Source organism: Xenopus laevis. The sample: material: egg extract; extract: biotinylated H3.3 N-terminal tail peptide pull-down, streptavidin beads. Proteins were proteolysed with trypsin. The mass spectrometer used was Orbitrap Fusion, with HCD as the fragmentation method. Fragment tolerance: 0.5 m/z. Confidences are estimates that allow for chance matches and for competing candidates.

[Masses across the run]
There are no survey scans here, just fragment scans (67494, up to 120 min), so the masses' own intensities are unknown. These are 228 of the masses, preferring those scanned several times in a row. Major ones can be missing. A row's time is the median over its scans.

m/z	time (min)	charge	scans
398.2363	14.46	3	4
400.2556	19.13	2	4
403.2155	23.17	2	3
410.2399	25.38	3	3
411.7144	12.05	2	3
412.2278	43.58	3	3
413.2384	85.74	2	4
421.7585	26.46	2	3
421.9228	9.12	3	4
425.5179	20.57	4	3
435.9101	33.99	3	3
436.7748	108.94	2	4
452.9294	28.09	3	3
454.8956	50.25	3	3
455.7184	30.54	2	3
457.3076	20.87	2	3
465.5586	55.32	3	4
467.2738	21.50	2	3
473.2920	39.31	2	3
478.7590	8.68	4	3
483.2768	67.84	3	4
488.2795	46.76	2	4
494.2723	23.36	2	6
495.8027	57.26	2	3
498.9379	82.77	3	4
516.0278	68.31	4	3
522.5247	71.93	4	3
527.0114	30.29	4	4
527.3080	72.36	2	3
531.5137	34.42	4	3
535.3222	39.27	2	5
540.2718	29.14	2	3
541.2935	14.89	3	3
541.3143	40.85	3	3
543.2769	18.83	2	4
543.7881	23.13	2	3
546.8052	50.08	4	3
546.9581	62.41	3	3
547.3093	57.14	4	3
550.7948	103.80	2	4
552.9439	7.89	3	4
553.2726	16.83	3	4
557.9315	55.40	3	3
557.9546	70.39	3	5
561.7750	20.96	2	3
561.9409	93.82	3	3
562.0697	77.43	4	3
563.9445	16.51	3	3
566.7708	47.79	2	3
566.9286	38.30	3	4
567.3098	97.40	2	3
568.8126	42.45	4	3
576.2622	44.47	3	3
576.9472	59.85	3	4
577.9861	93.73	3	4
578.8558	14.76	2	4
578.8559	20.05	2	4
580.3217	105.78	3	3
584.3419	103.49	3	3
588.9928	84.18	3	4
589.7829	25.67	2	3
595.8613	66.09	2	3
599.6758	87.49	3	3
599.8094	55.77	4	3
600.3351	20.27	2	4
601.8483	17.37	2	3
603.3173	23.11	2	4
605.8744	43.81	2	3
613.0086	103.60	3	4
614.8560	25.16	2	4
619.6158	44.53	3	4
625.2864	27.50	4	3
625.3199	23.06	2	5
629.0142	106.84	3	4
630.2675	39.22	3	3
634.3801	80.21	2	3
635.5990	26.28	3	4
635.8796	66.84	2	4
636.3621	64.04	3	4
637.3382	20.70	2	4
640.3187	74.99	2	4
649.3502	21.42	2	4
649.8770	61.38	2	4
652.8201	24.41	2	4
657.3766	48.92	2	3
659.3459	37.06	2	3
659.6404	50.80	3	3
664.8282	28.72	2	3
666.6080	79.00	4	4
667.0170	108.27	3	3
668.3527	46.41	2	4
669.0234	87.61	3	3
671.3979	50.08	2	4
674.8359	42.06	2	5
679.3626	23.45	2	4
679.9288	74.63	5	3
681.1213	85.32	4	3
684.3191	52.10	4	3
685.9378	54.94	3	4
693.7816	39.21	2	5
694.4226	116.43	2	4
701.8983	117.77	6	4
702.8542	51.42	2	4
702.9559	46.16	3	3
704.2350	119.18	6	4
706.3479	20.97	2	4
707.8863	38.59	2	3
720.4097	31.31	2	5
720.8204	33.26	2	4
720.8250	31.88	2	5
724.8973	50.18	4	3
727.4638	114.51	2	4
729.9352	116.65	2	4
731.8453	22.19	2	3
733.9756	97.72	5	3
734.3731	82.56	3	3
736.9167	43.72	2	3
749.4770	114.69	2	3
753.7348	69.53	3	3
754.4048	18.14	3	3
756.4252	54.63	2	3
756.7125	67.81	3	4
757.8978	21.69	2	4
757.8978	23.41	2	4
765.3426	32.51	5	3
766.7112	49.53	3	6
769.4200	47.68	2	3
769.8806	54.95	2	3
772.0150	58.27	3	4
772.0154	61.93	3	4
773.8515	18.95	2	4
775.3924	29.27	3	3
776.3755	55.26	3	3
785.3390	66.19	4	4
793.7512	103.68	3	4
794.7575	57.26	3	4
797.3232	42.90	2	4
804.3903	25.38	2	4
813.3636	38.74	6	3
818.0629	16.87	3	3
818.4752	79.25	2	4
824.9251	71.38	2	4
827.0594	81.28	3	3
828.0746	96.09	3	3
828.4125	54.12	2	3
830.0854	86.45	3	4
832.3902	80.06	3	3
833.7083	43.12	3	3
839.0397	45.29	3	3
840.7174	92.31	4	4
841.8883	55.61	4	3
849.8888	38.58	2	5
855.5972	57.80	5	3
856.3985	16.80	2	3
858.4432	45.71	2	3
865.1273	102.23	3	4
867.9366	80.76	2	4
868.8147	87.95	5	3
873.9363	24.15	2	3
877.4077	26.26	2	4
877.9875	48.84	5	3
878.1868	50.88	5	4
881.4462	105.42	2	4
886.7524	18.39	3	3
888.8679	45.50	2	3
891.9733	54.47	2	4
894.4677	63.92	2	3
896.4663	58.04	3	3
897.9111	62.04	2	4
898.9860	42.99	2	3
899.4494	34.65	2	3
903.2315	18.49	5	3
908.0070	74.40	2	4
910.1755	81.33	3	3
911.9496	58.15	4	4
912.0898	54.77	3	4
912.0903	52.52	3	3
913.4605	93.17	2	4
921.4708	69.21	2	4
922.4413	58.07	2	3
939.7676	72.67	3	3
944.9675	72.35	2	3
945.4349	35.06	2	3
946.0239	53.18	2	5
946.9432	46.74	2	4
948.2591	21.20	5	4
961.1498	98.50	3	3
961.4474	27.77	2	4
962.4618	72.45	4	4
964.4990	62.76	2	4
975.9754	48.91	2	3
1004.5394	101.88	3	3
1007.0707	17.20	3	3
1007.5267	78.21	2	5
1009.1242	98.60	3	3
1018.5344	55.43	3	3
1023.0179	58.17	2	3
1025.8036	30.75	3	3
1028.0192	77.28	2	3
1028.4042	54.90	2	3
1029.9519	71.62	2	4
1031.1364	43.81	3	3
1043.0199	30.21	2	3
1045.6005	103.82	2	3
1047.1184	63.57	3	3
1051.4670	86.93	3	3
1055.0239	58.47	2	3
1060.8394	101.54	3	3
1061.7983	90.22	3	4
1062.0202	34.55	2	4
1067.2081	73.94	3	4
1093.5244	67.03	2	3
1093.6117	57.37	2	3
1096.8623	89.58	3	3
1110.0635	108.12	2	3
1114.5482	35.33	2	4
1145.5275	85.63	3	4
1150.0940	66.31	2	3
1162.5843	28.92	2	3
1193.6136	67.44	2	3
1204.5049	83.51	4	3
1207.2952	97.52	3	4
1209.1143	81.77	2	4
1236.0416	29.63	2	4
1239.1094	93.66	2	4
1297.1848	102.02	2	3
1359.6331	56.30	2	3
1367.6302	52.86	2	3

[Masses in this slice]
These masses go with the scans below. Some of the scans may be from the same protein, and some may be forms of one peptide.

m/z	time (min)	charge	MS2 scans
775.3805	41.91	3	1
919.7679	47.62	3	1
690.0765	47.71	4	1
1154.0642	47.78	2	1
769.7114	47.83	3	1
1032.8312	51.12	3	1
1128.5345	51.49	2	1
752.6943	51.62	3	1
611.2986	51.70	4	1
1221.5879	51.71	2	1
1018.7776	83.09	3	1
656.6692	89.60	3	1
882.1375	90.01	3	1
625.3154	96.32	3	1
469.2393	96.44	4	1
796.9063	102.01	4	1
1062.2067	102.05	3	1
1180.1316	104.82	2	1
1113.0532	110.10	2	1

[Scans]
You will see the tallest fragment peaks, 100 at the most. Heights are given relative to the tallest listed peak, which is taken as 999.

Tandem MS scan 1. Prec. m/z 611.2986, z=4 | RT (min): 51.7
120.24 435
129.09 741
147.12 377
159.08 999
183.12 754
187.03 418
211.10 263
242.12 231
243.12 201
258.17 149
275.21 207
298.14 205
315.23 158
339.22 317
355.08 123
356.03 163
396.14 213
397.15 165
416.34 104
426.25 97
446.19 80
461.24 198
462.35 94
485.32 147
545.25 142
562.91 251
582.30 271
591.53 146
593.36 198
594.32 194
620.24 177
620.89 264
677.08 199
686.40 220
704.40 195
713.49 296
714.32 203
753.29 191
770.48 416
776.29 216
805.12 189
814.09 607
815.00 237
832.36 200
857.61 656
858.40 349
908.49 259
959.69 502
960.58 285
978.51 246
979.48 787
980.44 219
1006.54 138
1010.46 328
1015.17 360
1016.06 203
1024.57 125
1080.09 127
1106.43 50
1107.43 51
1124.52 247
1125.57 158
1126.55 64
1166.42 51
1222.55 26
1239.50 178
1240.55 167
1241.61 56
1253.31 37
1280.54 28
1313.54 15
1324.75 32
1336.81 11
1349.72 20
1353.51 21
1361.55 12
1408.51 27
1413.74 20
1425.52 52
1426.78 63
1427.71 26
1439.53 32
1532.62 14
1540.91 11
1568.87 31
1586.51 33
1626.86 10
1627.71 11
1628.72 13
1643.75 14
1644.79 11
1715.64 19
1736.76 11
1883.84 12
Assignment: VSPIQGFSSNWDYEKNEWKK [0.99]
Peak labels: 159.08 = immonium W | 129.09 = y1-H2O+ | 857.61 = y13++ | 814.09 = y12++ | 959.69 = y15++ | 120.24 = immonium F | 187.03 = b2+ | 770.48 = y11++ | 147.12 = y1+ | 713.49 = y10++ | 582.30 = b6+ | 562.91 = y8++ | 1124.52 = y8+ | 686.40 = y5-H2O+ | 275.21 = y2+ | 832.36 = y6+ | 461.24 = y3+ | 593.36 = b11-H2O++ | 704.40 = y5+ | 1239.50 = y9+ | 620.24 = y9++ | 1240.55 = y9+ 13C | 1125.57 = y8+ 13C | 258.17 = y2-NH3+ | 1080.09 = y17++ | 1425.52 = y10+ | 1107.43 = y8-NH3+ | 1106.43 = y8-H2O+ | 1408.51 = y10-NH3+ | 1222.55 = y9-NH3+ | 1627.71 = y12+ 13C | 1626.86 = y12+

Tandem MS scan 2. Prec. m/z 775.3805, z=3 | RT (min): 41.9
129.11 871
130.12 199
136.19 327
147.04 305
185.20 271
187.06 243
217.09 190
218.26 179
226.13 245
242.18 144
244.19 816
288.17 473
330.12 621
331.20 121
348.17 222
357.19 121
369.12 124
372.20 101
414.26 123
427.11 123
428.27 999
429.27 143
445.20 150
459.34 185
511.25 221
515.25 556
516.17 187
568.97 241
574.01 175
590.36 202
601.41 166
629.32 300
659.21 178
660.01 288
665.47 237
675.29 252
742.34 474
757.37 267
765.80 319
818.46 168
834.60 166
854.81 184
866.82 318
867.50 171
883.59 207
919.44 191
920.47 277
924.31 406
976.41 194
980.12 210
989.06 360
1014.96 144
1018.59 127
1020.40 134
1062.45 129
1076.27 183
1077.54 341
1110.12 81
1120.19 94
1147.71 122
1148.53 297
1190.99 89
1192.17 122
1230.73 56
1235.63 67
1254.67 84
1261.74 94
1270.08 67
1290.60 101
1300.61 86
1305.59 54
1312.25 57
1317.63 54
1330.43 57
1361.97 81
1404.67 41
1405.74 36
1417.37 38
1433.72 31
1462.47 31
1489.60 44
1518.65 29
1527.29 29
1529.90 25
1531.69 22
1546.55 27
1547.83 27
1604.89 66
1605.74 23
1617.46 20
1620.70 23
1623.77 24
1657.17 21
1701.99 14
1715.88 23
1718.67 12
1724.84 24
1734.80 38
Assignment: EAM[Oxidation]EDGEIDGN[Deamidated]KVTLDFAKPK [0.65]; EAM[Oxidation]EDGEIDGNKVTLDFAKPK with an M+1 precursor [0.25]
Deamidation and a 13C precursor both add about 1 Da.
Peak labels (top candidate): 129.11 = y1-H2O+ | 244.19 = y2+ | 330.12 = b3-H2O+ | 924.31 = y17++ | 989.06 = y18++ | 866.82 = y16++ | 147.04 = y1+ | 660.01 = y12++ or y18+++ | 226.13 = y2-H2O+ | 348.17 = b3+ | 980.12 = y18-H2O++ | 590.36 = y5+ | 919.44 = y8+ | 574.01 = y10++ | 818.46 = y7+ | 1062.45 = y19++ | 1018.59 = y9+ | 372.20 = y3+ | 1261.74 = y11+ | 1489.60 = b14-NH3+ | 1734.80 = b16+ | 1433.72 = y13+ | 1529.90 = y14-NH3+ | 1715.88 = y16-NH3+

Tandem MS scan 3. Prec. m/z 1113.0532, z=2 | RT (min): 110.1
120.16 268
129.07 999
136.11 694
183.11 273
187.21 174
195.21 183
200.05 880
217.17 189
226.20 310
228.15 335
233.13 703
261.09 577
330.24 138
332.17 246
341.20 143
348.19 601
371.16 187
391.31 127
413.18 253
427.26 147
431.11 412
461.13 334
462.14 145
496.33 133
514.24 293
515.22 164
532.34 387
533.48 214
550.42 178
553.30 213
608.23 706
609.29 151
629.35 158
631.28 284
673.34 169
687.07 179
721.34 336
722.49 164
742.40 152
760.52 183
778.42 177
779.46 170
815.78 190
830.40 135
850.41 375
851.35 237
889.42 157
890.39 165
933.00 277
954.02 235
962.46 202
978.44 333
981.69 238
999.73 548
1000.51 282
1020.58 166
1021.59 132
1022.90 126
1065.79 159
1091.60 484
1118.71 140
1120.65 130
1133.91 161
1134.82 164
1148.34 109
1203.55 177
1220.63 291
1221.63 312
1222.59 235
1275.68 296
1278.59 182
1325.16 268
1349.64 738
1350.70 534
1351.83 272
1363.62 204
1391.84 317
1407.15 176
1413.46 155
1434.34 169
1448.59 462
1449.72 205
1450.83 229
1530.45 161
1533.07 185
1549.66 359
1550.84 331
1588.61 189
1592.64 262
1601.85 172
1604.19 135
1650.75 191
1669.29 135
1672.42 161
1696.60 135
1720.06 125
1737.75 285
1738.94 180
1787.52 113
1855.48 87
Assignment: NIPYSTTVEELQEIFENAK [0.99]
Peak labels: 129.07 = y1-H2O+ | 200.05 = a2+ | 1349.64 = y11+ | 608.23 = y5+ | 136.11 = immonium Y | 999.73 = y17++ | 1350.70 = y11+ 13C | 1091.60 = y9+ | 1448.59 = y12+ | 850.41 = y7+ | 1549.66 = y13+ | 721.34 = y6+ | 228.15 = b2+ | 461.13 = y4+ | 978.44 = y8+ | 1550.84 = y13+ 13C | 1220.63 = y10+ | 1737.75 = y15+ | 120.16 = immonium F | 332.17 = y3+ | 851.35 = y7+ 13C | 1449.72 = y12+ 13C | 1650.75 = y14+ | 1738.94 = y15+ 13C | 1203.55 = y10-NH3+ | 722.49 = y6+ 13C | 609.29 = y5+ 13C

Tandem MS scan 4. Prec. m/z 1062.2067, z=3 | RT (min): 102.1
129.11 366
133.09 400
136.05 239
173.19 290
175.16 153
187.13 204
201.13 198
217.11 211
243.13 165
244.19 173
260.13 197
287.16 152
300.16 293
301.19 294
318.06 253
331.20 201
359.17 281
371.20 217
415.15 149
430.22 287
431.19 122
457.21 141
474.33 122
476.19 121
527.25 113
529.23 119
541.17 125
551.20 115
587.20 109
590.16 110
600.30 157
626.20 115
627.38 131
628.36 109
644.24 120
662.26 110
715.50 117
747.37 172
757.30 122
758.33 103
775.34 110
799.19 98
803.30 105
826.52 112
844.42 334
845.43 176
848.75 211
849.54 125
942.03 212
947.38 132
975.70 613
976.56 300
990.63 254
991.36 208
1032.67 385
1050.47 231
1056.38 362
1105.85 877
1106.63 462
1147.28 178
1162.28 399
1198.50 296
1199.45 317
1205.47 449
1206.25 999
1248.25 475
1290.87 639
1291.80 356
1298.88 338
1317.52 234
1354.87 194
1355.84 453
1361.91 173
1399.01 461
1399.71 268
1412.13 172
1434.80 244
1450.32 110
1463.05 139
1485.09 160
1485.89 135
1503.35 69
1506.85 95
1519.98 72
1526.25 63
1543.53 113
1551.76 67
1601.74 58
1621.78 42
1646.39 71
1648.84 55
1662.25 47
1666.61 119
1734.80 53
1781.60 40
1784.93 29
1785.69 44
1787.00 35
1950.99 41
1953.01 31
Assignment: TDTASEGLSIFIGNLNSTKEFDELKDALR [0.99]
Peak labels: 1105.85 = y19++ | 1290.87 = y23++ | 975.70 = y17++ or b19++ | 1399.01 = y25++ | 1205.47 = y21++ | 1162.28 = y20++ | 1056.38 = parent-H2O+++ | 844.42 = y7+ | 300.16 = b3-H2O+ | 359.17 = y3+ | 318.06 = b3+ | 371.20 = b4-H2O+ | 217.11 = b2+ | 845.43 = y7+ 13C | 747.37 = a8+ | 1485.09 = y27++ | 175.16 = y1+ | 457.21 = y4-NH3+ | 947.38 = y16++ or a10+ | 757.30 = b8-H2O+ | 474.33 = y4+ | 476.19 = b5+ | 644.24 = b7-H2O+ | 715.50 = y6+ | 826.52 = y7-H2O+ | 775.34 = b8+ | 662.26 = b7+ | 587.20 = b6-H2O+ | 1519.98 = b15+ | 1551.76 = y13+ | 1648.84 = y14-NH3+

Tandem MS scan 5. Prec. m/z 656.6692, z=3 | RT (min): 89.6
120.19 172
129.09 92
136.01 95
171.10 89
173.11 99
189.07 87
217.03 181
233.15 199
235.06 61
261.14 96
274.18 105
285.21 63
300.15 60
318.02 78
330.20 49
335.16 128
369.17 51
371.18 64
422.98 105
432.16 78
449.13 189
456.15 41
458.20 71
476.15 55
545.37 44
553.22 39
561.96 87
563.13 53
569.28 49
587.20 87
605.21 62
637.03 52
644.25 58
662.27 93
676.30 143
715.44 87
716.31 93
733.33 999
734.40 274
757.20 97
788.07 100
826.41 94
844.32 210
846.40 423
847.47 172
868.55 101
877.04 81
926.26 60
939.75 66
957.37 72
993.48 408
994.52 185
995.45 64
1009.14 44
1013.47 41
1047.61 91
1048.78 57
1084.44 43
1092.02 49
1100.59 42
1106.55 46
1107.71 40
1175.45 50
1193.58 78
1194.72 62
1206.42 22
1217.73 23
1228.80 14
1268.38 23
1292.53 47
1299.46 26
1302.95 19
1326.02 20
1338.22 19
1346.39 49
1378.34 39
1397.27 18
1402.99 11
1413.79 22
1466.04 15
Relative to scan 4, the neutral mass is about 1216.61 Da lighter. Recurring here: that scan's b2+, b5+ and b7+. Shifted by that mass: scan 4's y13+ to 335.16 (y3+ here).
Assignment: TDTASEGLSIFIGNLNSTK [0.99]
Peak labels: 733.33 = y7+ | 846.40 = y8+ | 993.48 = y9+ | 734.40 = y7+ 13C | 844.32 = b9-H2O+ | 449.13 = y4+ | 994.52 = y9+ 13C | 217.03 = b2+ | 120.19 = immonium F | 847.47 = y8+ 13C | 676.30 = y6+ | 335.16 = y3+ | 757.20 = b8-H2O+ | 826.41 = y16++ | 662.27 = b7+ | 716.31 = y7-NH3+ | 129.09 = y1-H2O+ | 189.07 = a2+ | 587.20 = b6-H2O+ | 561.96 = b11++ | 1193.58 = y11+ | 957.37 = b10-H2O+ | 458.20 = b5-H2O+ | 371.18 = b4-H2O+ | 605.21 = b6+ | 1194.72 = y11+ 13C | 300.15 = b3-H2O+ | 644.25 = b7-H2O+ | 476.15 = b5+ | 1292.53 = b13+ | 1106.55 = y10+ | 1107.71 = y10+ 13C

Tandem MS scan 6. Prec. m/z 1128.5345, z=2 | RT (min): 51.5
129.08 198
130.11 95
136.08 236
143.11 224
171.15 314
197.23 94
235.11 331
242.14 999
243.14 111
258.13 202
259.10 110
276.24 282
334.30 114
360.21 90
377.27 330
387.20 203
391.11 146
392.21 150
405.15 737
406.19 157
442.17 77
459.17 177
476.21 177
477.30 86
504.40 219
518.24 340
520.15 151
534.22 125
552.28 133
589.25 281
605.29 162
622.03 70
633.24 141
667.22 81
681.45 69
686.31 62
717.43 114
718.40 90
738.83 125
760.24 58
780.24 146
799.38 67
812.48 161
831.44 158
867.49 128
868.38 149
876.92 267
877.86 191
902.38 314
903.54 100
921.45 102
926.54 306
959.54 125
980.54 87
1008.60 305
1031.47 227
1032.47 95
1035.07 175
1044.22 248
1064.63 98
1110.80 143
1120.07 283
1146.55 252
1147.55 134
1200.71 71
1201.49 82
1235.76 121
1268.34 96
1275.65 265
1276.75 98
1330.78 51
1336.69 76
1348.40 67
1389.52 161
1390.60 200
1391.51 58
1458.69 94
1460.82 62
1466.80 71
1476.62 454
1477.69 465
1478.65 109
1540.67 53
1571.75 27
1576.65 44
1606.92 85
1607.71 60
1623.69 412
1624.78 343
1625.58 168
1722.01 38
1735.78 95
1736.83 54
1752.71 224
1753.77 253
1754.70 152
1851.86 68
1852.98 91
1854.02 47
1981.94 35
Assignment: GIAYVEFSNEDEANKALEEK [0.99]
Peak labels: 242.14 = b3+ | 405.15 = y3+ or b4+ | 1477.69 = y13+ 13C | 1476.62 = y13+ | 1623.69 = y14+ | 1624.78 = y14+ 13C | 518.24 = y4+ | 377.27 = a4+ | 171.15 = b2+ | 902.38 = y8+ | 926.54 = y16++ or b17++ | 276.24 = y2+ | 589.25 = y5+ | 876.92 = y15++ | 1275.65 = y11+ | 1753.77 = y15+ 13C | 1146.55 = y10+ | 136.08 = immonium Y | 1031.47 = y9+ | 1752.71 = y15+ | 143.11 = a2+ | 387.20 = b4-H2O+ | 258.13 = y2-H2O+ | 129.08 = y1-H2O+ | 476.21 = a5+ | 605.29 = a6+ | 812.48 = y14++ | 1389.52 = y12+ | 831.44 = y7+ | 780.24 = b7+ | 633.24 = b6+ | 1147.55 = y10+ 13C | 867.49 = b8+ | 738.83 = y13++ | 717.43 = y6+ | 903.54 = y8+ 13C | 1276.75 = y11+ 13C | 1032.47 = y9+ 13C | 1336.69 = b12-H2O+ | 686.31 = y12-H2O++

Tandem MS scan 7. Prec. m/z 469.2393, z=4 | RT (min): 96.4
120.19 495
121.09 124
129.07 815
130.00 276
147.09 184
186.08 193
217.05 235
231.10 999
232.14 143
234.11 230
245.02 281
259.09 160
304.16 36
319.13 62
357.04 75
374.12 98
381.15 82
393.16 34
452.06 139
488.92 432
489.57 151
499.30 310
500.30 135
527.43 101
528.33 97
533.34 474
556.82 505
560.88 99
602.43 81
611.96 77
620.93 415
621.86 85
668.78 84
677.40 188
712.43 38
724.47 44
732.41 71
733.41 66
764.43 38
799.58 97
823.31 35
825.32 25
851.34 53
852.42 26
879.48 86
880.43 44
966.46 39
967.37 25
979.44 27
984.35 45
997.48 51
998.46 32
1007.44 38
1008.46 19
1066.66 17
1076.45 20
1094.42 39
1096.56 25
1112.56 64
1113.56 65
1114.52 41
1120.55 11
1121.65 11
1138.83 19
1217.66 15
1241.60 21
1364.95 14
Assignment: EFDELKDALREFFSK [0.99]
Peak labels: 129.07 = y1-H2O+ | 556.82 = y9++ | 120.19 = immonium F | 533.34 = y13+++ | 620.93 = y10++ | 499.30 = y8++ | 217.05 = y2-NH3+ | 234.11 = y2+ | 677.40 = y11++ | 147.09 = y1+ | 259.09 = b2-H2O+ | 452.06 = y11+++ | 527.43 = y13-H2O+++ | 374.12 = b3-H2O+ | 799.58 = y13++ | 668.78 = y11-H2O++ or y11-NH3++ | 381.15 = y3+ | 611.96 = y10-H2O++ | 1112.56 = y9+ | 997.48 = y8+ | 998.46 = y8+ 13C | 979.44 = y8-H2O+ | 1217.66 = b10+

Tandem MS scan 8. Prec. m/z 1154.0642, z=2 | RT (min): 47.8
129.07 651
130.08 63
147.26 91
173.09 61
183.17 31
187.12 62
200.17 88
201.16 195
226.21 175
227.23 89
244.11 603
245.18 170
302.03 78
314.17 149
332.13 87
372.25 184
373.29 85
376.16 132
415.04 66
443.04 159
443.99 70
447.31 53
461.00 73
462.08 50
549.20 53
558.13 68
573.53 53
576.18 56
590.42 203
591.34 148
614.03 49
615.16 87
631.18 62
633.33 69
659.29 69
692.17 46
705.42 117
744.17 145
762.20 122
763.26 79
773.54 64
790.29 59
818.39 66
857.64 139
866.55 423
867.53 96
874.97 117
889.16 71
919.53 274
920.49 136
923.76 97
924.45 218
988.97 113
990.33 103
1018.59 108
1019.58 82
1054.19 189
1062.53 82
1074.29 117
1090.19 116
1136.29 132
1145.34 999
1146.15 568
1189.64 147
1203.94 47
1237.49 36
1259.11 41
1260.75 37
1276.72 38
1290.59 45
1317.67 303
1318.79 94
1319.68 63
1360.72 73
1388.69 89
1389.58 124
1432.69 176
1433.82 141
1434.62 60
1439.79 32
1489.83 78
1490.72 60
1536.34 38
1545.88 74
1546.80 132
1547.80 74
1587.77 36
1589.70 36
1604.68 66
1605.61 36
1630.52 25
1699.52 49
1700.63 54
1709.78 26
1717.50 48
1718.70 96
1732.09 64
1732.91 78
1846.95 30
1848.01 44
Assignment: EAMEDGEIDGNKVTLDFAKPK [0.99]
Peak labels: 1145.34 = parent-H2O++ | 129.07 = y1-H2O+ | 244.11 = y2+ | 866.55 = y16++ | 1317.67 = y12+ | 919.53 = y8+ | 590.42 = y5+ | 201.16 = b2+ | 1054.19 = y19++ | 372.25 = y3+ | 1432.69 = y13+ | 226.21 = y2-H2O+ | 443.04 = b4-H2O+ or y4+ | 314.17 = b3-H2O+ | 744.17 = b7-H2O+ | 1433.82 = y13+ 13C | 920.49 = y8+ 13C | 762.20 = b7+ | 705.42 = y6+ | 988.97 = y18++ | 1018.59 = y9+ | 990.33 = b9+ | 1318.79 = y12+ 13C | 147.26 = y1+ | 1388.69 = b13+ | 332.13 = b3+ | 615.16 = b6-H2O+ | 1019.58 = y9+ 13C | 1732.91 = y16+ 13C | 1545.88 = y14+ | 461.00 = b4+ | 633.33 = b6+ | 659.29 = y12++ | 558.13 = b5-H2O+ | 818.39 = y7+ | 1732.09 = y16+ | 773.54 = y14++ | 173.09 = a2+ | 576.18 = b5+ | 1260.75 = y11+ | 183.17 = b2-H2O+ | 1846.95 = y17+

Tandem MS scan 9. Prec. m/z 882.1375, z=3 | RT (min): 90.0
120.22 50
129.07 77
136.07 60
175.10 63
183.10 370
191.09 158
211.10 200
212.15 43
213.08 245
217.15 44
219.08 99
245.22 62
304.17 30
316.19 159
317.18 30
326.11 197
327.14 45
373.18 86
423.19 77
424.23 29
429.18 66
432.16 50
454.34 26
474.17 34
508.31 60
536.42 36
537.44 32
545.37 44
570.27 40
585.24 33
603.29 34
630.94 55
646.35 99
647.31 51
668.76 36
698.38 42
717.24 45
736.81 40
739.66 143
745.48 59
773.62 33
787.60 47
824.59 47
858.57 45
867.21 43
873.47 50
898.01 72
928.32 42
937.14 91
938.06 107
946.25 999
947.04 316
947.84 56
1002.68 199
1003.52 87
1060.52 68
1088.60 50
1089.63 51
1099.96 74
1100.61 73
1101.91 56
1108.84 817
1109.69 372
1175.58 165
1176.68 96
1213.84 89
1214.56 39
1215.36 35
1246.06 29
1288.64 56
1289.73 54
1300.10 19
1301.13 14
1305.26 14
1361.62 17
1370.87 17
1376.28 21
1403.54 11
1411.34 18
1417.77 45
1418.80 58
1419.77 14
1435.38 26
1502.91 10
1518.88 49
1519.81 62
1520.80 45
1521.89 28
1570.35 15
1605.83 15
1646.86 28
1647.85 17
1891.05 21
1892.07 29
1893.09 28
Assignment: AFPLPDIPFQTELSSQQVTLKER [0.99]
Peak labels: 946.25 = y16++ | 1108.84 = y19++ | 1002.68 = y17++ | 1175.58 = y10+ | 316.19 = b3+ | 191.09 = a2+ | 739.66 = y19+++ | 219.08 = b2+ | 646.35 = y5+ | 1176.68 = y10+ 13C | 937.14 = y16-H2O++ | 1213.84 = y21++ | 373.18 = y6++ | 429.18 = b4+ | 175.10 = y1+ | 508.31 = b5-H2O+ | 745.48 = y6+ | 1288.64 = y11+ | 1289.73 = y11+ 13C | 647.31 = y5+ 13C | 432.16 = y3+ | 873.47 = y7+ | 1088.60 = y9+ | 120.22 = immonium F | 1518.88 = y13+ | 1417.77 = y12+ | 545.37 = y4+ | 304.17 = y2+ | 1892.07 = y16+ 13C | 1646.86 = y14+ | 1891.05 = y16+ | 1647.85 = y14+ 13C

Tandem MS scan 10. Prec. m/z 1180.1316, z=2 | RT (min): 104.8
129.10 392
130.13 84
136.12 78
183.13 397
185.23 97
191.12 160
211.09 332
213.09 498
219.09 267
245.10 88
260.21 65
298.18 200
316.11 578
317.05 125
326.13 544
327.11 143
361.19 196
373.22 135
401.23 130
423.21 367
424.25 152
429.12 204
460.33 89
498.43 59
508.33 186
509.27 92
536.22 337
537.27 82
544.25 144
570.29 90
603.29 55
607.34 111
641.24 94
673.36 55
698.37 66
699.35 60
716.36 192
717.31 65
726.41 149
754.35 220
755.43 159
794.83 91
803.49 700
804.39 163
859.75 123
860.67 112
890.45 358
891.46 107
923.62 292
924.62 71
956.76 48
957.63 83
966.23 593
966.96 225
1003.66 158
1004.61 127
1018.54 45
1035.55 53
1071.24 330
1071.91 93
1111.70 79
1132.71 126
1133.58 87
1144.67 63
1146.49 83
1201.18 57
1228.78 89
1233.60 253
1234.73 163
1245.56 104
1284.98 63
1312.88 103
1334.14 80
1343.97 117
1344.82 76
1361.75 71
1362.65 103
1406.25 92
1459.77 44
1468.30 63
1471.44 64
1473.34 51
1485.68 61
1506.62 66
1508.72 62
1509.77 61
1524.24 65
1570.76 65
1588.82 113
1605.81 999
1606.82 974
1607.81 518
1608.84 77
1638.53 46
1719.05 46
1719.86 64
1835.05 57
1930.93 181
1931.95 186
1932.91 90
Compared with scan 9, this peptide measures about 285.14 Da lighter. Recurring here: scan 9's b2+, b3+ and b4+. Moved by the same mass: that scan's y4+ to 260.21 (y2+ here), y5+ to 361.19 (y3+ here), y6+ to 460.33 (y4+ here), y10+ to 890.45 (y8+ here), y11+ to 1003.66 (y9+ here).
Assignment: AFPLPDIPFQTELSSQQVTLK [0.99]
Peak labels: 1605.81 = y14+ | 1606.82 = y14+ 13C | 803.49 = y7+ or y14++ | 966.23 = y17++ | 316.11 = b3+ | 129.10 = y1-H2O+ | 890.45 = y8+ | 1071.24 = y19++ | 219.09 = b2+ | 1233.60 = y11+ | 754.35 = b7+ | 429.12 = b4+ | 298.18 = b3-H2O+ | 361.19 = y3+ | 716.36 = y6+ | 508.33 = b5-H2O+ | 1931.95 = y17+ 13C | 1930.93 = y17+ | 1234.73 = y11+ 13C | 191.12 = a2+ | 1003.66 = y9+ | 726.41 = a7+ | 401.23 = a4+ | 1004.61 = y9+ 13C | 1132.71 = y10+ | 1588.82 = y14-NH3+ | 891.46 = y8+ 13C | 641.24 = b6+ | 570.29 = y5-H2O+ | 460.33 = y4+ | 1133.58 = y10+ 13C | 1361.75 = y12+ | 698.37 = y6-H2O+ | 717.31 = y6+ 13C | 260.21 = y2+ | 1144.67 = y20++ | 1508.72 = y13+ | 1509.77 = y13+ 13C

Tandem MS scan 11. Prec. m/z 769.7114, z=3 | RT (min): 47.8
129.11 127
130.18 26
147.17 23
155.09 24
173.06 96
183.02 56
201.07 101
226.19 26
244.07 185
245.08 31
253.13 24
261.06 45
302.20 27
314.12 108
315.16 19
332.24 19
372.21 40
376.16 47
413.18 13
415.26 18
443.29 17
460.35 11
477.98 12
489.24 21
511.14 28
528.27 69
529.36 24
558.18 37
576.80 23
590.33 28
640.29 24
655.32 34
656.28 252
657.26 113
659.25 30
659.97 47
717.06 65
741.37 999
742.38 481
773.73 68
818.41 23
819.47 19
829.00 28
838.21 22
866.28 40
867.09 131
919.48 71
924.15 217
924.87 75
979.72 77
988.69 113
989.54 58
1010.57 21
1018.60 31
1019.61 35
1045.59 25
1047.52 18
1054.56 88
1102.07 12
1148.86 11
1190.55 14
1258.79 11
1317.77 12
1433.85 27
The same neutral mass as scan 8, at another charge and at about the same time. Recurring here: that scan's y3+, y5+, y7+, y8+, y9+, y12+, y14++ and y18++.
Assignment: EAMEDGEIDGNKVTLDFAKPK [0.99]
Peak labels: 924.15 = y17++ or b17-H2O++ | 244.07 = y2+ | 129.11 = y1-H2O+ | 988.69 = y18++ | 314.12 = b3-H2O+ | 201.07 = b2+ | 173.06 = a2+ | 919.48 = y8+ | 773.73 = y14++ | 717.06 = y13++ | 183.02 = b2-H2O+ | 372.21 = y3+ | 558.18 = b5-H2O+ | 1018.60 = y9+ | 590.33 = y5+ | 829.00 = y15-H2O++ | 226.19 = y2-H2O+ | 818.41 = y7+ | 147.17 = y1+ | 838.21 = y15++ | 1317.77 = y12+

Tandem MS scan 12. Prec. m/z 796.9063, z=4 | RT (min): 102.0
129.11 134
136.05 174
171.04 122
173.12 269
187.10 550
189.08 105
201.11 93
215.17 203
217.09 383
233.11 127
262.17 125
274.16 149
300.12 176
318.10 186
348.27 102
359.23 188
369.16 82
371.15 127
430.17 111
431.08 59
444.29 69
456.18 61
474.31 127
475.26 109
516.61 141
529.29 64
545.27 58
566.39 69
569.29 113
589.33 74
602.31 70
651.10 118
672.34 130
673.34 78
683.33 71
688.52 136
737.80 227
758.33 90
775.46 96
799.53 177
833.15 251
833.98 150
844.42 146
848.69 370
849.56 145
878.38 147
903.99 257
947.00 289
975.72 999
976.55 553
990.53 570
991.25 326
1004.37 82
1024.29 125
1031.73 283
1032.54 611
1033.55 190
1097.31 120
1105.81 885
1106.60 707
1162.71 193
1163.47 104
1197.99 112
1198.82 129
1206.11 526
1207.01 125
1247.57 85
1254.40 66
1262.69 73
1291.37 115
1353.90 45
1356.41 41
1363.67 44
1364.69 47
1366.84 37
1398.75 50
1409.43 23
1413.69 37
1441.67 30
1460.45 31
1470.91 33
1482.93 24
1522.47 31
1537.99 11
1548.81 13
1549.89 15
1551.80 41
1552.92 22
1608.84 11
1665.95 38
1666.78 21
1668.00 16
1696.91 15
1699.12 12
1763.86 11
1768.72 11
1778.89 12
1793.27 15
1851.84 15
The same neutral mass as scan 4, in a different charge state and at about the same time. Shared peaks include that scan's b2+, b3+, y3+, y4+, y13+, y19++ and y25++.
Assignment: TDTASEGLSIFIGNLNSTKEFDELKDALR [0.99]
Peak labels: 975.72 = y17++ or b19++ | 1105.81 = y19++ | 1106.60 = y9+ | 1032.54 = y18++ | 990.53 = y27+++ | 1206.11 = y21++ | 217.09 = b2+ | 947.00 = y16++ | 903.99 = y24+++ | 359.23 = y3+ | 318.10 = b3+ | 300.12 = b3-H2O+ | 844.42 = y7+ or b9-H2O+ | 688.52 = y18+++ | 474.31 = y4+ | 371.15 = b4-H2O+ | 189.08 = a2+ | 775.46 = b8+ or y20+++ | 758.33 = b8-NH3+ | 1004.37 = b28+++ | 602.31 = y5+ | 456.18 = y4-H2O+ | 1398.75 = y25++ | 1364.69 = y11+ 13C | 1363.67 = y11+ | 1356.41 = b25++ | 1551.80 = y13+ | 1665.95 = y14+ | 1413.69 = b26++ | 1552.92 = y13+ 13C | 1666.78 = y14+ 13C | 1778.89 = y15+

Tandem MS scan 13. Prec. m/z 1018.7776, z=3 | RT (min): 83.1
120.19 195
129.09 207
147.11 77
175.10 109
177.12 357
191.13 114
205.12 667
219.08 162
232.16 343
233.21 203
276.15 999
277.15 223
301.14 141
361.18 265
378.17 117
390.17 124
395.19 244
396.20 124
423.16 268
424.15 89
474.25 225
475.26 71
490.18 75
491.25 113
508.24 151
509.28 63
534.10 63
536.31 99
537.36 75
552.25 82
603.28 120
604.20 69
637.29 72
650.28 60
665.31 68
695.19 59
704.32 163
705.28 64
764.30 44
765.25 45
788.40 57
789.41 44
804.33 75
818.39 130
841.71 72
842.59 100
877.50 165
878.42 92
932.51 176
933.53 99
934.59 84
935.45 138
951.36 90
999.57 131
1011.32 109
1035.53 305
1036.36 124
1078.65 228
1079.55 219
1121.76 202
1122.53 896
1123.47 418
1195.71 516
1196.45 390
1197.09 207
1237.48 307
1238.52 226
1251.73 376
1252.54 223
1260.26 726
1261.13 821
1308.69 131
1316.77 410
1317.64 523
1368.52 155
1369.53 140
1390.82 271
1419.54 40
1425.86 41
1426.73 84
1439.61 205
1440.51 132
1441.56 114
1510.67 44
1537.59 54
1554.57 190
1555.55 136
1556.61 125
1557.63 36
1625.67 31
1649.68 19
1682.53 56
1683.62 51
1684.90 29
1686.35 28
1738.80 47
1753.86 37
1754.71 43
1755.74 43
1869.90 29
Assignment: GFAFIEFSSAEDAKDAMDSCNNTEIEGR [0.99]
Peak labels: 276.15 = b3+ | 1122.53 = y10+ | 1260.26 = y23++ | 205.12 = b2+ | 1195.71 = y22++ | 1123.47 = y10+ 13C | 1316.77 = y24++ | 177.12 = a2+ | 232.16 = y2+ | 1237.48 = y11+ | 1035.53 = y9+ | 423.16 = b4+ | 361.18 = y3+ | 395.19 = a4+ | 1078.65 = y20++ | 1238.52 = y11+ 13C | 474.25 = y4+ | 1439.61 = y13+ | 120.19 = immonium F | 1554.57 = y14+ | 932.51 = y8+ | 877.50 = y16++ | 704.32 = y6+ | 1368.52 = y12+ | 1369.53 = y12+ 13C | 1555.55 = y14+ 13C | 1440.51 = y13+ 13C | 999.57 = y18++ | 818.39 = y7+ | 1036.36 = y9+ 13C | 603.28 = y5+ | 175.10 = y1+ | 933.53 = y8+ 13C | 536.31 = b5+ | 424.15 = b4+ 13C | 637.29 = a6+ | 475.26 = y4+ 13C | 665.31 = b6+ | 705.28 = y6+ 13C | 1537.59 = y14-NH3+ | 1754.71 = y16+ 13C | 1425.86 = y26++ | 1753.86 = y16+

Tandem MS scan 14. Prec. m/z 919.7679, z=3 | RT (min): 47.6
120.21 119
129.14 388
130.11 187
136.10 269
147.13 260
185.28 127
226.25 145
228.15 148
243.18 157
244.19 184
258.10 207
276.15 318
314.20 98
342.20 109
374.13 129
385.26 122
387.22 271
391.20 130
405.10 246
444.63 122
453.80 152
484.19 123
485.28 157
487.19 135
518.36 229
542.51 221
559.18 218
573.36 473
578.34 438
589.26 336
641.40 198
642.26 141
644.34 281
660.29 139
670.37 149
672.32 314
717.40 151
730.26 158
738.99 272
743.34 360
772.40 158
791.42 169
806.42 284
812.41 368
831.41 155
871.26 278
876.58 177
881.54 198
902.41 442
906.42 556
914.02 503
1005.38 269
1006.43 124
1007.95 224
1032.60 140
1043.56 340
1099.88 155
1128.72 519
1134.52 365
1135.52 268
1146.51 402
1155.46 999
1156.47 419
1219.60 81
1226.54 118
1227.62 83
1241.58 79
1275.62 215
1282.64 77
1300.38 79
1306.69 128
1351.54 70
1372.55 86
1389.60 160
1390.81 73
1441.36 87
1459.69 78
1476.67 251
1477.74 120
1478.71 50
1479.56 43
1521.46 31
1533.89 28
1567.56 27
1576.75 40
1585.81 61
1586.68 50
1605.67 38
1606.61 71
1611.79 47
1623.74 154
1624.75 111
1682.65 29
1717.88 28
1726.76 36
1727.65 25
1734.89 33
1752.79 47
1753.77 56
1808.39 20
Relative to scan 6, the neutral mass is about 501.23 Da heavier. Recurring here: that scan's y10+, y11+, y12+, y13+, y13++, y14+, y14++ and y15+. Shifted by that mass: scan 6's b2+ to 672.32 (b7+ here), b3+ to 743.34 (b8+ here), b6+ to 1134.52 (b11+ here).
Assignment: DGSNKGIAYVEFSNEDEANKALEEK [0.99]
Peak labels: 906.42 = b9+ | 1128.72 = y20++ | 914.02 = parent-H2O+++ | 902.41 = y8+ | 1146.51 = y10+ | 129.14 = y1-H2O+ | 812.41 = y14++ | 1134.52 = b11+ | 743.34 = b8+ | 1043.56 = y18++ | 589.26 = y5+ | 276.15 = y2+ | 672.32 = b7+ | 806.42 = b15++ | 644.34 = a7+ | 871.26 = b24+++ | 738.99 = y13++ | 387.22 = y3-H2O+ | 136.10 = immonium Y | 1005.38 = b10+ | 1135.52 = b11+ 13C | 147.13 = y1+ | 1476.67 = y13+ | 405.10 = y3+ | 518.36 = y4+ | 1007.95 = y17++ | 559.18 = b6+ | 1275.62 = y11+ | 258.10 = y2-H2O+ | 881.54 = y24+++ | 641.40 = b12++ | 1389.60 = y12+ | 1099.88 = y19++ | 831.41 = y7+ | 1623.74 = y14+ | 453.80 = b9++ | 717.40 = y6+ | 374.13 = b4+ | 1006.43 = b10+ 13C | 484.19 = b5-H2O+ | 1477.74 = y13+ 13C | 1624.75 = y14+ 13C | 1241.58 = b23++ | 1459.69 = y13-NH3+ | 1606.61 = y14-NH3+ | 1351.54 = b13-NH3+ | 1753.77 = y15+ 13C | 1611.79 = b15+ | 1752.79 = y15+ | 1605.67 = y14-H2O+ | 1726.76 = b16+ | 1727.65 = b16+ 13C

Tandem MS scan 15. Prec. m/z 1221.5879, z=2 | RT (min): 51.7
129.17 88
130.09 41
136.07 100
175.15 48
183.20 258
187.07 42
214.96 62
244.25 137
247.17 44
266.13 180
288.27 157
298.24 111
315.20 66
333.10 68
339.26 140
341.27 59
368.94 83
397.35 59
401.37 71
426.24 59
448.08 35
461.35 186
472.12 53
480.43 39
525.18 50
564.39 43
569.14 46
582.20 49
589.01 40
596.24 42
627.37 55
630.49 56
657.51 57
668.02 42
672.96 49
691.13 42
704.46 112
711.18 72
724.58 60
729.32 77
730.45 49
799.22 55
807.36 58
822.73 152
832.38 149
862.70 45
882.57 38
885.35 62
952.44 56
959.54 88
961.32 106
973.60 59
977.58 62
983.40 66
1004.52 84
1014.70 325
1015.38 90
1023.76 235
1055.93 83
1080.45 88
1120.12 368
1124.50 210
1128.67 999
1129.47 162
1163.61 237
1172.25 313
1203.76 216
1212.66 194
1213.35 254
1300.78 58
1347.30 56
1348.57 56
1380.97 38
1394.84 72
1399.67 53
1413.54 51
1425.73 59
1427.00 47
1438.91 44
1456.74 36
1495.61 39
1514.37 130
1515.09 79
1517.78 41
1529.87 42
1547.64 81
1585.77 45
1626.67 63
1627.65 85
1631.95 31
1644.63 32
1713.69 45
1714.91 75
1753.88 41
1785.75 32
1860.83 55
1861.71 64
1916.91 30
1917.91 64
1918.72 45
Same neutral mass as scan 1, in a different charge state and at about the same time. Recurring here: scan 1's y3+, y5+, y6+, y8+, y10+, y12+, y15++ and y17++.
Assignment: VSPIQGFSSNWDYEKNEWKK [0.98]
Peak labels: 1128.67 = y18++ | 1014.70 = y16-H2O++ | 1172.25 = y19++ | 1023.76 = y16++ | 1203.76 = b11+ | 1124.50 = y8+ | 1212.66 = parent-H2O++ | 461.35 = y3+ | 266.13 = b3-H2O+ | 832.38 = y6+ | 704.46 = y5+ | 961.32 = y7+ | 136.07 = immonium Y | 959.54 = y15++ | 1080.45 = y17++ | 129.17 = y1-H2O+ | 729.32 = b7+ | 1917.91 = y15+ | 1861.71 = y14+ 13C | 1626.67 = y12+ | 885.35 = b9-H2O+ | 1425.73 = y10+ | 397.35 = b4+ | 1860.83 = y14+ | 525.18 = b5+ | 582.20 = b6+ | 1918.72 = y15+ 13C | 1713.69 = y13+ | 564.39 = b6-H2O+ | 187.07 = b2+

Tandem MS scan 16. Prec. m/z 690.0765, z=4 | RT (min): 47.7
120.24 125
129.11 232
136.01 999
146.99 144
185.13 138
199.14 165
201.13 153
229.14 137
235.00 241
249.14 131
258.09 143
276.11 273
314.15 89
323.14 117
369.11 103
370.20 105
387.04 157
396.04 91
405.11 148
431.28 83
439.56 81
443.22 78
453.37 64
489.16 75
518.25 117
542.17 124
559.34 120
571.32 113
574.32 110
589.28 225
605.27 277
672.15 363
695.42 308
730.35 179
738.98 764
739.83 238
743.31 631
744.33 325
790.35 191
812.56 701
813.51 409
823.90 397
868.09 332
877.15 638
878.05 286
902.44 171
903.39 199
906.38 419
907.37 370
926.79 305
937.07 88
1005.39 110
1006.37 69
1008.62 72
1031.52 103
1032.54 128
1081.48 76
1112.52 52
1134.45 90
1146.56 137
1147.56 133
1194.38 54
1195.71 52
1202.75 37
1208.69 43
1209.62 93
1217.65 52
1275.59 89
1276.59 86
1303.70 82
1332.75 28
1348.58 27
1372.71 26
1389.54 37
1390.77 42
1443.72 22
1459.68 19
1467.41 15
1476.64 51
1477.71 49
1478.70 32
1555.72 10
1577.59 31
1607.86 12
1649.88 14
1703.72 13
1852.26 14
Same neutral mass as scan 14, in a different charge state and at about the same time. Recurring here: scan 14's y5+, y8+, y10+, y11+, y12+, y13+, y13++ and y14++.
Assignment: DGSNKGIAYVEFSNEDEANKALEEK [0.99]
Peak labels: 136.01 = immonium Y | 738.98 = y13++ | 812.56 = y14++ | 877.15 = y15++ | 743.31 = b8+ | 906.38 = b9+ | 672.15 = b7+ | 868.09 = y15-H2O++ | 744.33 = b8+ 13C | 695.42 = y12++ | 926.79 = y16++ | 276.11 = y2+ | 129.11 = y1-H2O+ | 589.28 = y5+ | 902.44 = y8+ | 387.04 = y3-H2O+ | 405.11 = y3+ | 146.99 = y1+ | 258.09 = y2-H2O+ | 1146.56 = y10+ | 542.17 = b6-NH3+ or y14+++ | 559.34 = b6+ | 518.25 = y4+ | 571.32 = y5-H2O+ | 1005.39 = b10+ | 1031.52 = y9+ | 1134.45 = b11+ | 1275.59 = y11+ | 1276.59 = y11+ 13C | 1006.37 = b10+ 13C | 1476.64 = y13+ | 1477.71 = y13+ 13C | 1389.54 = y12+

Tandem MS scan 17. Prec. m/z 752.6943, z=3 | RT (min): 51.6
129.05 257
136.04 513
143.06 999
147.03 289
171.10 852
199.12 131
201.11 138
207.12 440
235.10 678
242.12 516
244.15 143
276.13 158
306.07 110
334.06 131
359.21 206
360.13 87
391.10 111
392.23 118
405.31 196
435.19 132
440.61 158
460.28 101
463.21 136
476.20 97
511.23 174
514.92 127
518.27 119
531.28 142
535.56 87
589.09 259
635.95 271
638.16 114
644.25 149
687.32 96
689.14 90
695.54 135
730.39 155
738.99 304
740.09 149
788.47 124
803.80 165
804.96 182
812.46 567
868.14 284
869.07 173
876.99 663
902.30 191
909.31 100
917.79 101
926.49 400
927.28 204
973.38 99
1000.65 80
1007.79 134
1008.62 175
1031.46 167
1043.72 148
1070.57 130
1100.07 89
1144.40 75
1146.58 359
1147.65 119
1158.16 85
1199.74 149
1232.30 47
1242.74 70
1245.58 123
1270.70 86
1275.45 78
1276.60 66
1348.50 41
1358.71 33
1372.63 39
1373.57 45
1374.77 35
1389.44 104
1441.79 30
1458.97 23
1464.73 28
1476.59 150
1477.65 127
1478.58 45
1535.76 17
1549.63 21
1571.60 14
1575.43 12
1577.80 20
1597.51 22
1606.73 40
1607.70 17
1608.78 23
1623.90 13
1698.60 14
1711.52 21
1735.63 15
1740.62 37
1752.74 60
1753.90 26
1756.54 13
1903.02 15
Same neutral mass as scan 6, at another charge and at about the same time. Shared peaks include scan 6's y11+, y12+, y13+, y13++, y14+, y14++, y15+ and y15++.
Assignment: GIAYVEFSNEDEANKALEEK [0.99]
Peak labels: 143.06 = a2+ | 171.10 = b2+ | 876.99 = y15++ | 812.46 = y14++ | 242.12 = b3+ | 136.04 = immonium Y | 926.49 = y16++ or b17++ | 1146.58 = y10+ | 738.99 = y13++ | 147.03 = y1+ | 589.09 = y5+ | 129.05 = y1-H2O+ | 359.21 = y6++ | 405.31 = y3+ or b4+ | 902.30 = y8+ | 1031.46 = y9+ | 276.13 = y2+ | 1476.59 = y13+ | 1043.72 = y18++ | 695.54 = y12++ | 1007.79 = y17++ | 1477.65 = y13+ 13C | 1147.65 = y10+ 13C | 518.27 = y4+ | 638.16 = y11++ | 1389.44 = y12+ | 1100.07 = y19++ | 1275.45 = y11+ | 1276.60 = y11+ 13C | 1752.74 = y15+ | 1606.73 = y14-NH3+ | 1372.63 = y12-NH3+ | 1753.90 = y15+ 13C | 1607.70 = y14-NH3+ 13C | 1623.90 = y14+

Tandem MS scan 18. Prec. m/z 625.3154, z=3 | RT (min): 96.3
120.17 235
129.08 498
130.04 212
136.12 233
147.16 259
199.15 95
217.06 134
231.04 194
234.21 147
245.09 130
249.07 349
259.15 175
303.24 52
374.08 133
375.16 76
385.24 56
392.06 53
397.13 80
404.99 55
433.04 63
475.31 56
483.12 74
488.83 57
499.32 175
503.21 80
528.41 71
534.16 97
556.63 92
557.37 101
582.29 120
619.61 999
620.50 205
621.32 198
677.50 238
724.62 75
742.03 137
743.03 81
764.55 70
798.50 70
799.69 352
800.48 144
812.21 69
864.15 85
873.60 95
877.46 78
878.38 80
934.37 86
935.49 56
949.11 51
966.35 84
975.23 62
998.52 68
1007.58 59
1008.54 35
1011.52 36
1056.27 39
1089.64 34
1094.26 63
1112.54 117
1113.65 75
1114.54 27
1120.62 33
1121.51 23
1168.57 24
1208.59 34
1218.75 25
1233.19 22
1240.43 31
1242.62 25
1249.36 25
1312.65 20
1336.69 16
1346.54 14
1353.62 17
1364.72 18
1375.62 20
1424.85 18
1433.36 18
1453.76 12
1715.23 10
The same neutral mass as scan 7, in a different charge state and at about the same time. Recurring here: that scan's y1+, y2+, y8++, y9+, y9++, y11++ and y13++.
Assignment: EFDELKDALREFFSK [0.99]
Peak labels: 619.61 = parent-H2O+++ | 129.08 = y1-H2O+ | 799.69 = y13++ | 249.07 = a2+ | 147.16 = y1+ | 677.50 = y11++ | 120.17 = immonium F | 259.15 = b2-H2O+ | 499.32 = y8++ | 234.21 = y2+ | 742.03 = y12++ | 217.06 = y2-NH3+ | 374.08 = b3-H2O+ | 582.29 = y14+++ | 1112.54 = y9+ | 556.63 = y9++ | 864.15 = y14-H2O++ or b14++ | 503.21 = b4-H2O+ | 877.46 = b7+ | 1113.65 = y9+ 13C | 528.41 = y4+ | 392.06 = b3+ | 1346.54 = b11+

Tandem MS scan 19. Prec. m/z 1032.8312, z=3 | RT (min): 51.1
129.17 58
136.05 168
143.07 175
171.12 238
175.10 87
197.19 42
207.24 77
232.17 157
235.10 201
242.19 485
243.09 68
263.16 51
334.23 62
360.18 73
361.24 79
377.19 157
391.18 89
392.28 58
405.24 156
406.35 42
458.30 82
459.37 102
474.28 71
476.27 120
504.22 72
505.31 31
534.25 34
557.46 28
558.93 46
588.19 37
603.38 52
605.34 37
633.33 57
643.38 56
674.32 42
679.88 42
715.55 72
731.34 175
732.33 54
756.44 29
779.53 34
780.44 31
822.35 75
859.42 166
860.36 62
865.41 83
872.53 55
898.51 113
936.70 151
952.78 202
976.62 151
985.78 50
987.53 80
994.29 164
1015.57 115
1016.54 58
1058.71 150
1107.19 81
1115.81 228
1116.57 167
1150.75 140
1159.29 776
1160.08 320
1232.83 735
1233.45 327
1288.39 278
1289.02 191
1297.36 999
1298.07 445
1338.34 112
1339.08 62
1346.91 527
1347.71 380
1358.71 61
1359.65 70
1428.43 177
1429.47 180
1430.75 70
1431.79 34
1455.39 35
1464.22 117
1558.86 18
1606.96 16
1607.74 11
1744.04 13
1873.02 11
Relative to scan 17, the neutral mass is about 840.41 Da heavier. The peaks in common include scan 17's b2+ and b3+. Shifted by that mass, divided by the ion's charge: that scan's y1+ to 987.53 (y9+ here), y2+ to 1116.57 (y10+ here), y4+ to 1358.71 (y12+ here), y6++ to 779.53 (y14++ here), y11++ to 1058.71 (y19++ here).
Assignment: GIAYVEFSNEDEANKALEEKQGAEIEGR [0.99]
Peak labels: 1297.36 = y23++ | 1159.29 = y21++ | 1232.83 = y22++ | 1346.91 = y24++ | 242.19 = b3+ | 171.12 = b2+ | 1115.81 = y20++ | 952.78 = y25+++ | 1428.43 = y25++ | 143.07 = a2+ | 731.34 = y7+ | 136.05 = immonium Y | 1116.57 = y10+ | 859.42 = y8+ | 994.29 = y18++ | 377.19 = a4+ | 232.17 = y2+ | 405.24 = b4+ | 936.70 = y17++ | 1058.71 = y19++ | 476.27 = a5+ | 898.51 = y24+++ | 175.10 = y1+ | 865.41 = y23+++ | 987.53 = y9+ | 361.24 = y3+ | 715.55 = y13++ | 504.22 = b5+ | 474.28 = y4+ | 1359.65 = b25-H2O++ | 860.36 = y8+ 13C | 1358.71 = y12+ | 633.33 = b6+ | 732.33 = y7+ 13C | 603.38 = y5+ | 558.93 = y10++ | 674.32 = y6+ | 406.35 = b4+ 13C | 679.88 = y12++ | 605.34 = a6+ | 779.53 = y14++ | 505.31 = b5+ 13C | 780.44 = b7+

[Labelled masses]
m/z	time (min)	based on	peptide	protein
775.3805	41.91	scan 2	EAM[Oxidation]EDGEIDGN[Deamidated]KVTLDFAKPK (uncertain)	ncl
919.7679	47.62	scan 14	DGSNKGIAYVEFSNEDEANKALEEK	ncl
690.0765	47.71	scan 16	DGSNKGIAYVEFSNEDEANKALEEK	ncl
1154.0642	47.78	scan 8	EAMEDGEIDGNKVTLDFAKPK	ncl
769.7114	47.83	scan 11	EAMEDGEIDGNKVTLDFAKPK	ncl
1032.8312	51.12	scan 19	GIAYVEFSNEDEANKALEEKQGAEIEGR	ncl
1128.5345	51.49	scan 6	GIAYVEFSNEDEANKALEEK	ncl
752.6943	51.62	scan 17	GIAYVEFSNEDEANKALEEK	ncl
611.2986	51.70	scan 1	VSPIQGFSSNWDYEKNEWKK	Cytochrome c oxidase subunit 4 (A0A974H0J7)
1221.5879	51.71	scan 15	VSPIQGFSSNWDYEKNEWKK	Cytochrome c oxidase subunit 4 (A0A974H0J7)
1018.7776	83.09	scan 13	GFAFIEFSSAEDAKDAMDSCNNTEIEGR	ncl
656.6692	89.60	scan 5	TDTASEGLSIFIGNLNSTK	ncl
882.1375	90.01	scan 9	AFPLPDIPFQTELSSQQVTLKER	Cytochrome c oxidase subunit 4 (A0A974H0J7)
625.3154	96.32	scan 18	EFDELKDALREFFSK	ncl
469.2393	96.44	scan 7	EFDELKDALREFFSK	ncl
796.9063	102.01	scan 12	TDTASEGLSIFIGNLNSTKEFDELKDALR	ncl
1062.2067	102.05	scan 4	TDTASEGLSIFIGNLNSTKEFDELKDALR	ncl
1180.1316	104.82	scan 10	AFPLPDIPFQTELSSQQVTLK	Cytochrome c oxidase subunit 4 (A0A974H0J7)
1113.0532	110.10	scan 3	NIPYSTTVEELQEIFENAK	ncl

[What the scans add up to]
- Scans 1, 9, 10 and 15: 3 peptides of Cytochrome c oxidase subunit 4 (XELAEV_18046381mg, A0A974H0J7). These scans cover residues 48-70 and 155-174 of its 174 residues.
- Scans 2, 3, 4, 5, 6, 7, 8, 11, 12, 13, 14, 16, 17, 18 and 19: 9 peptides of Nucleolin (ncl, P20397). These scans cover residues 226-259, 331-349, 358-390, 452-479 and 559-579 of its 651 residues.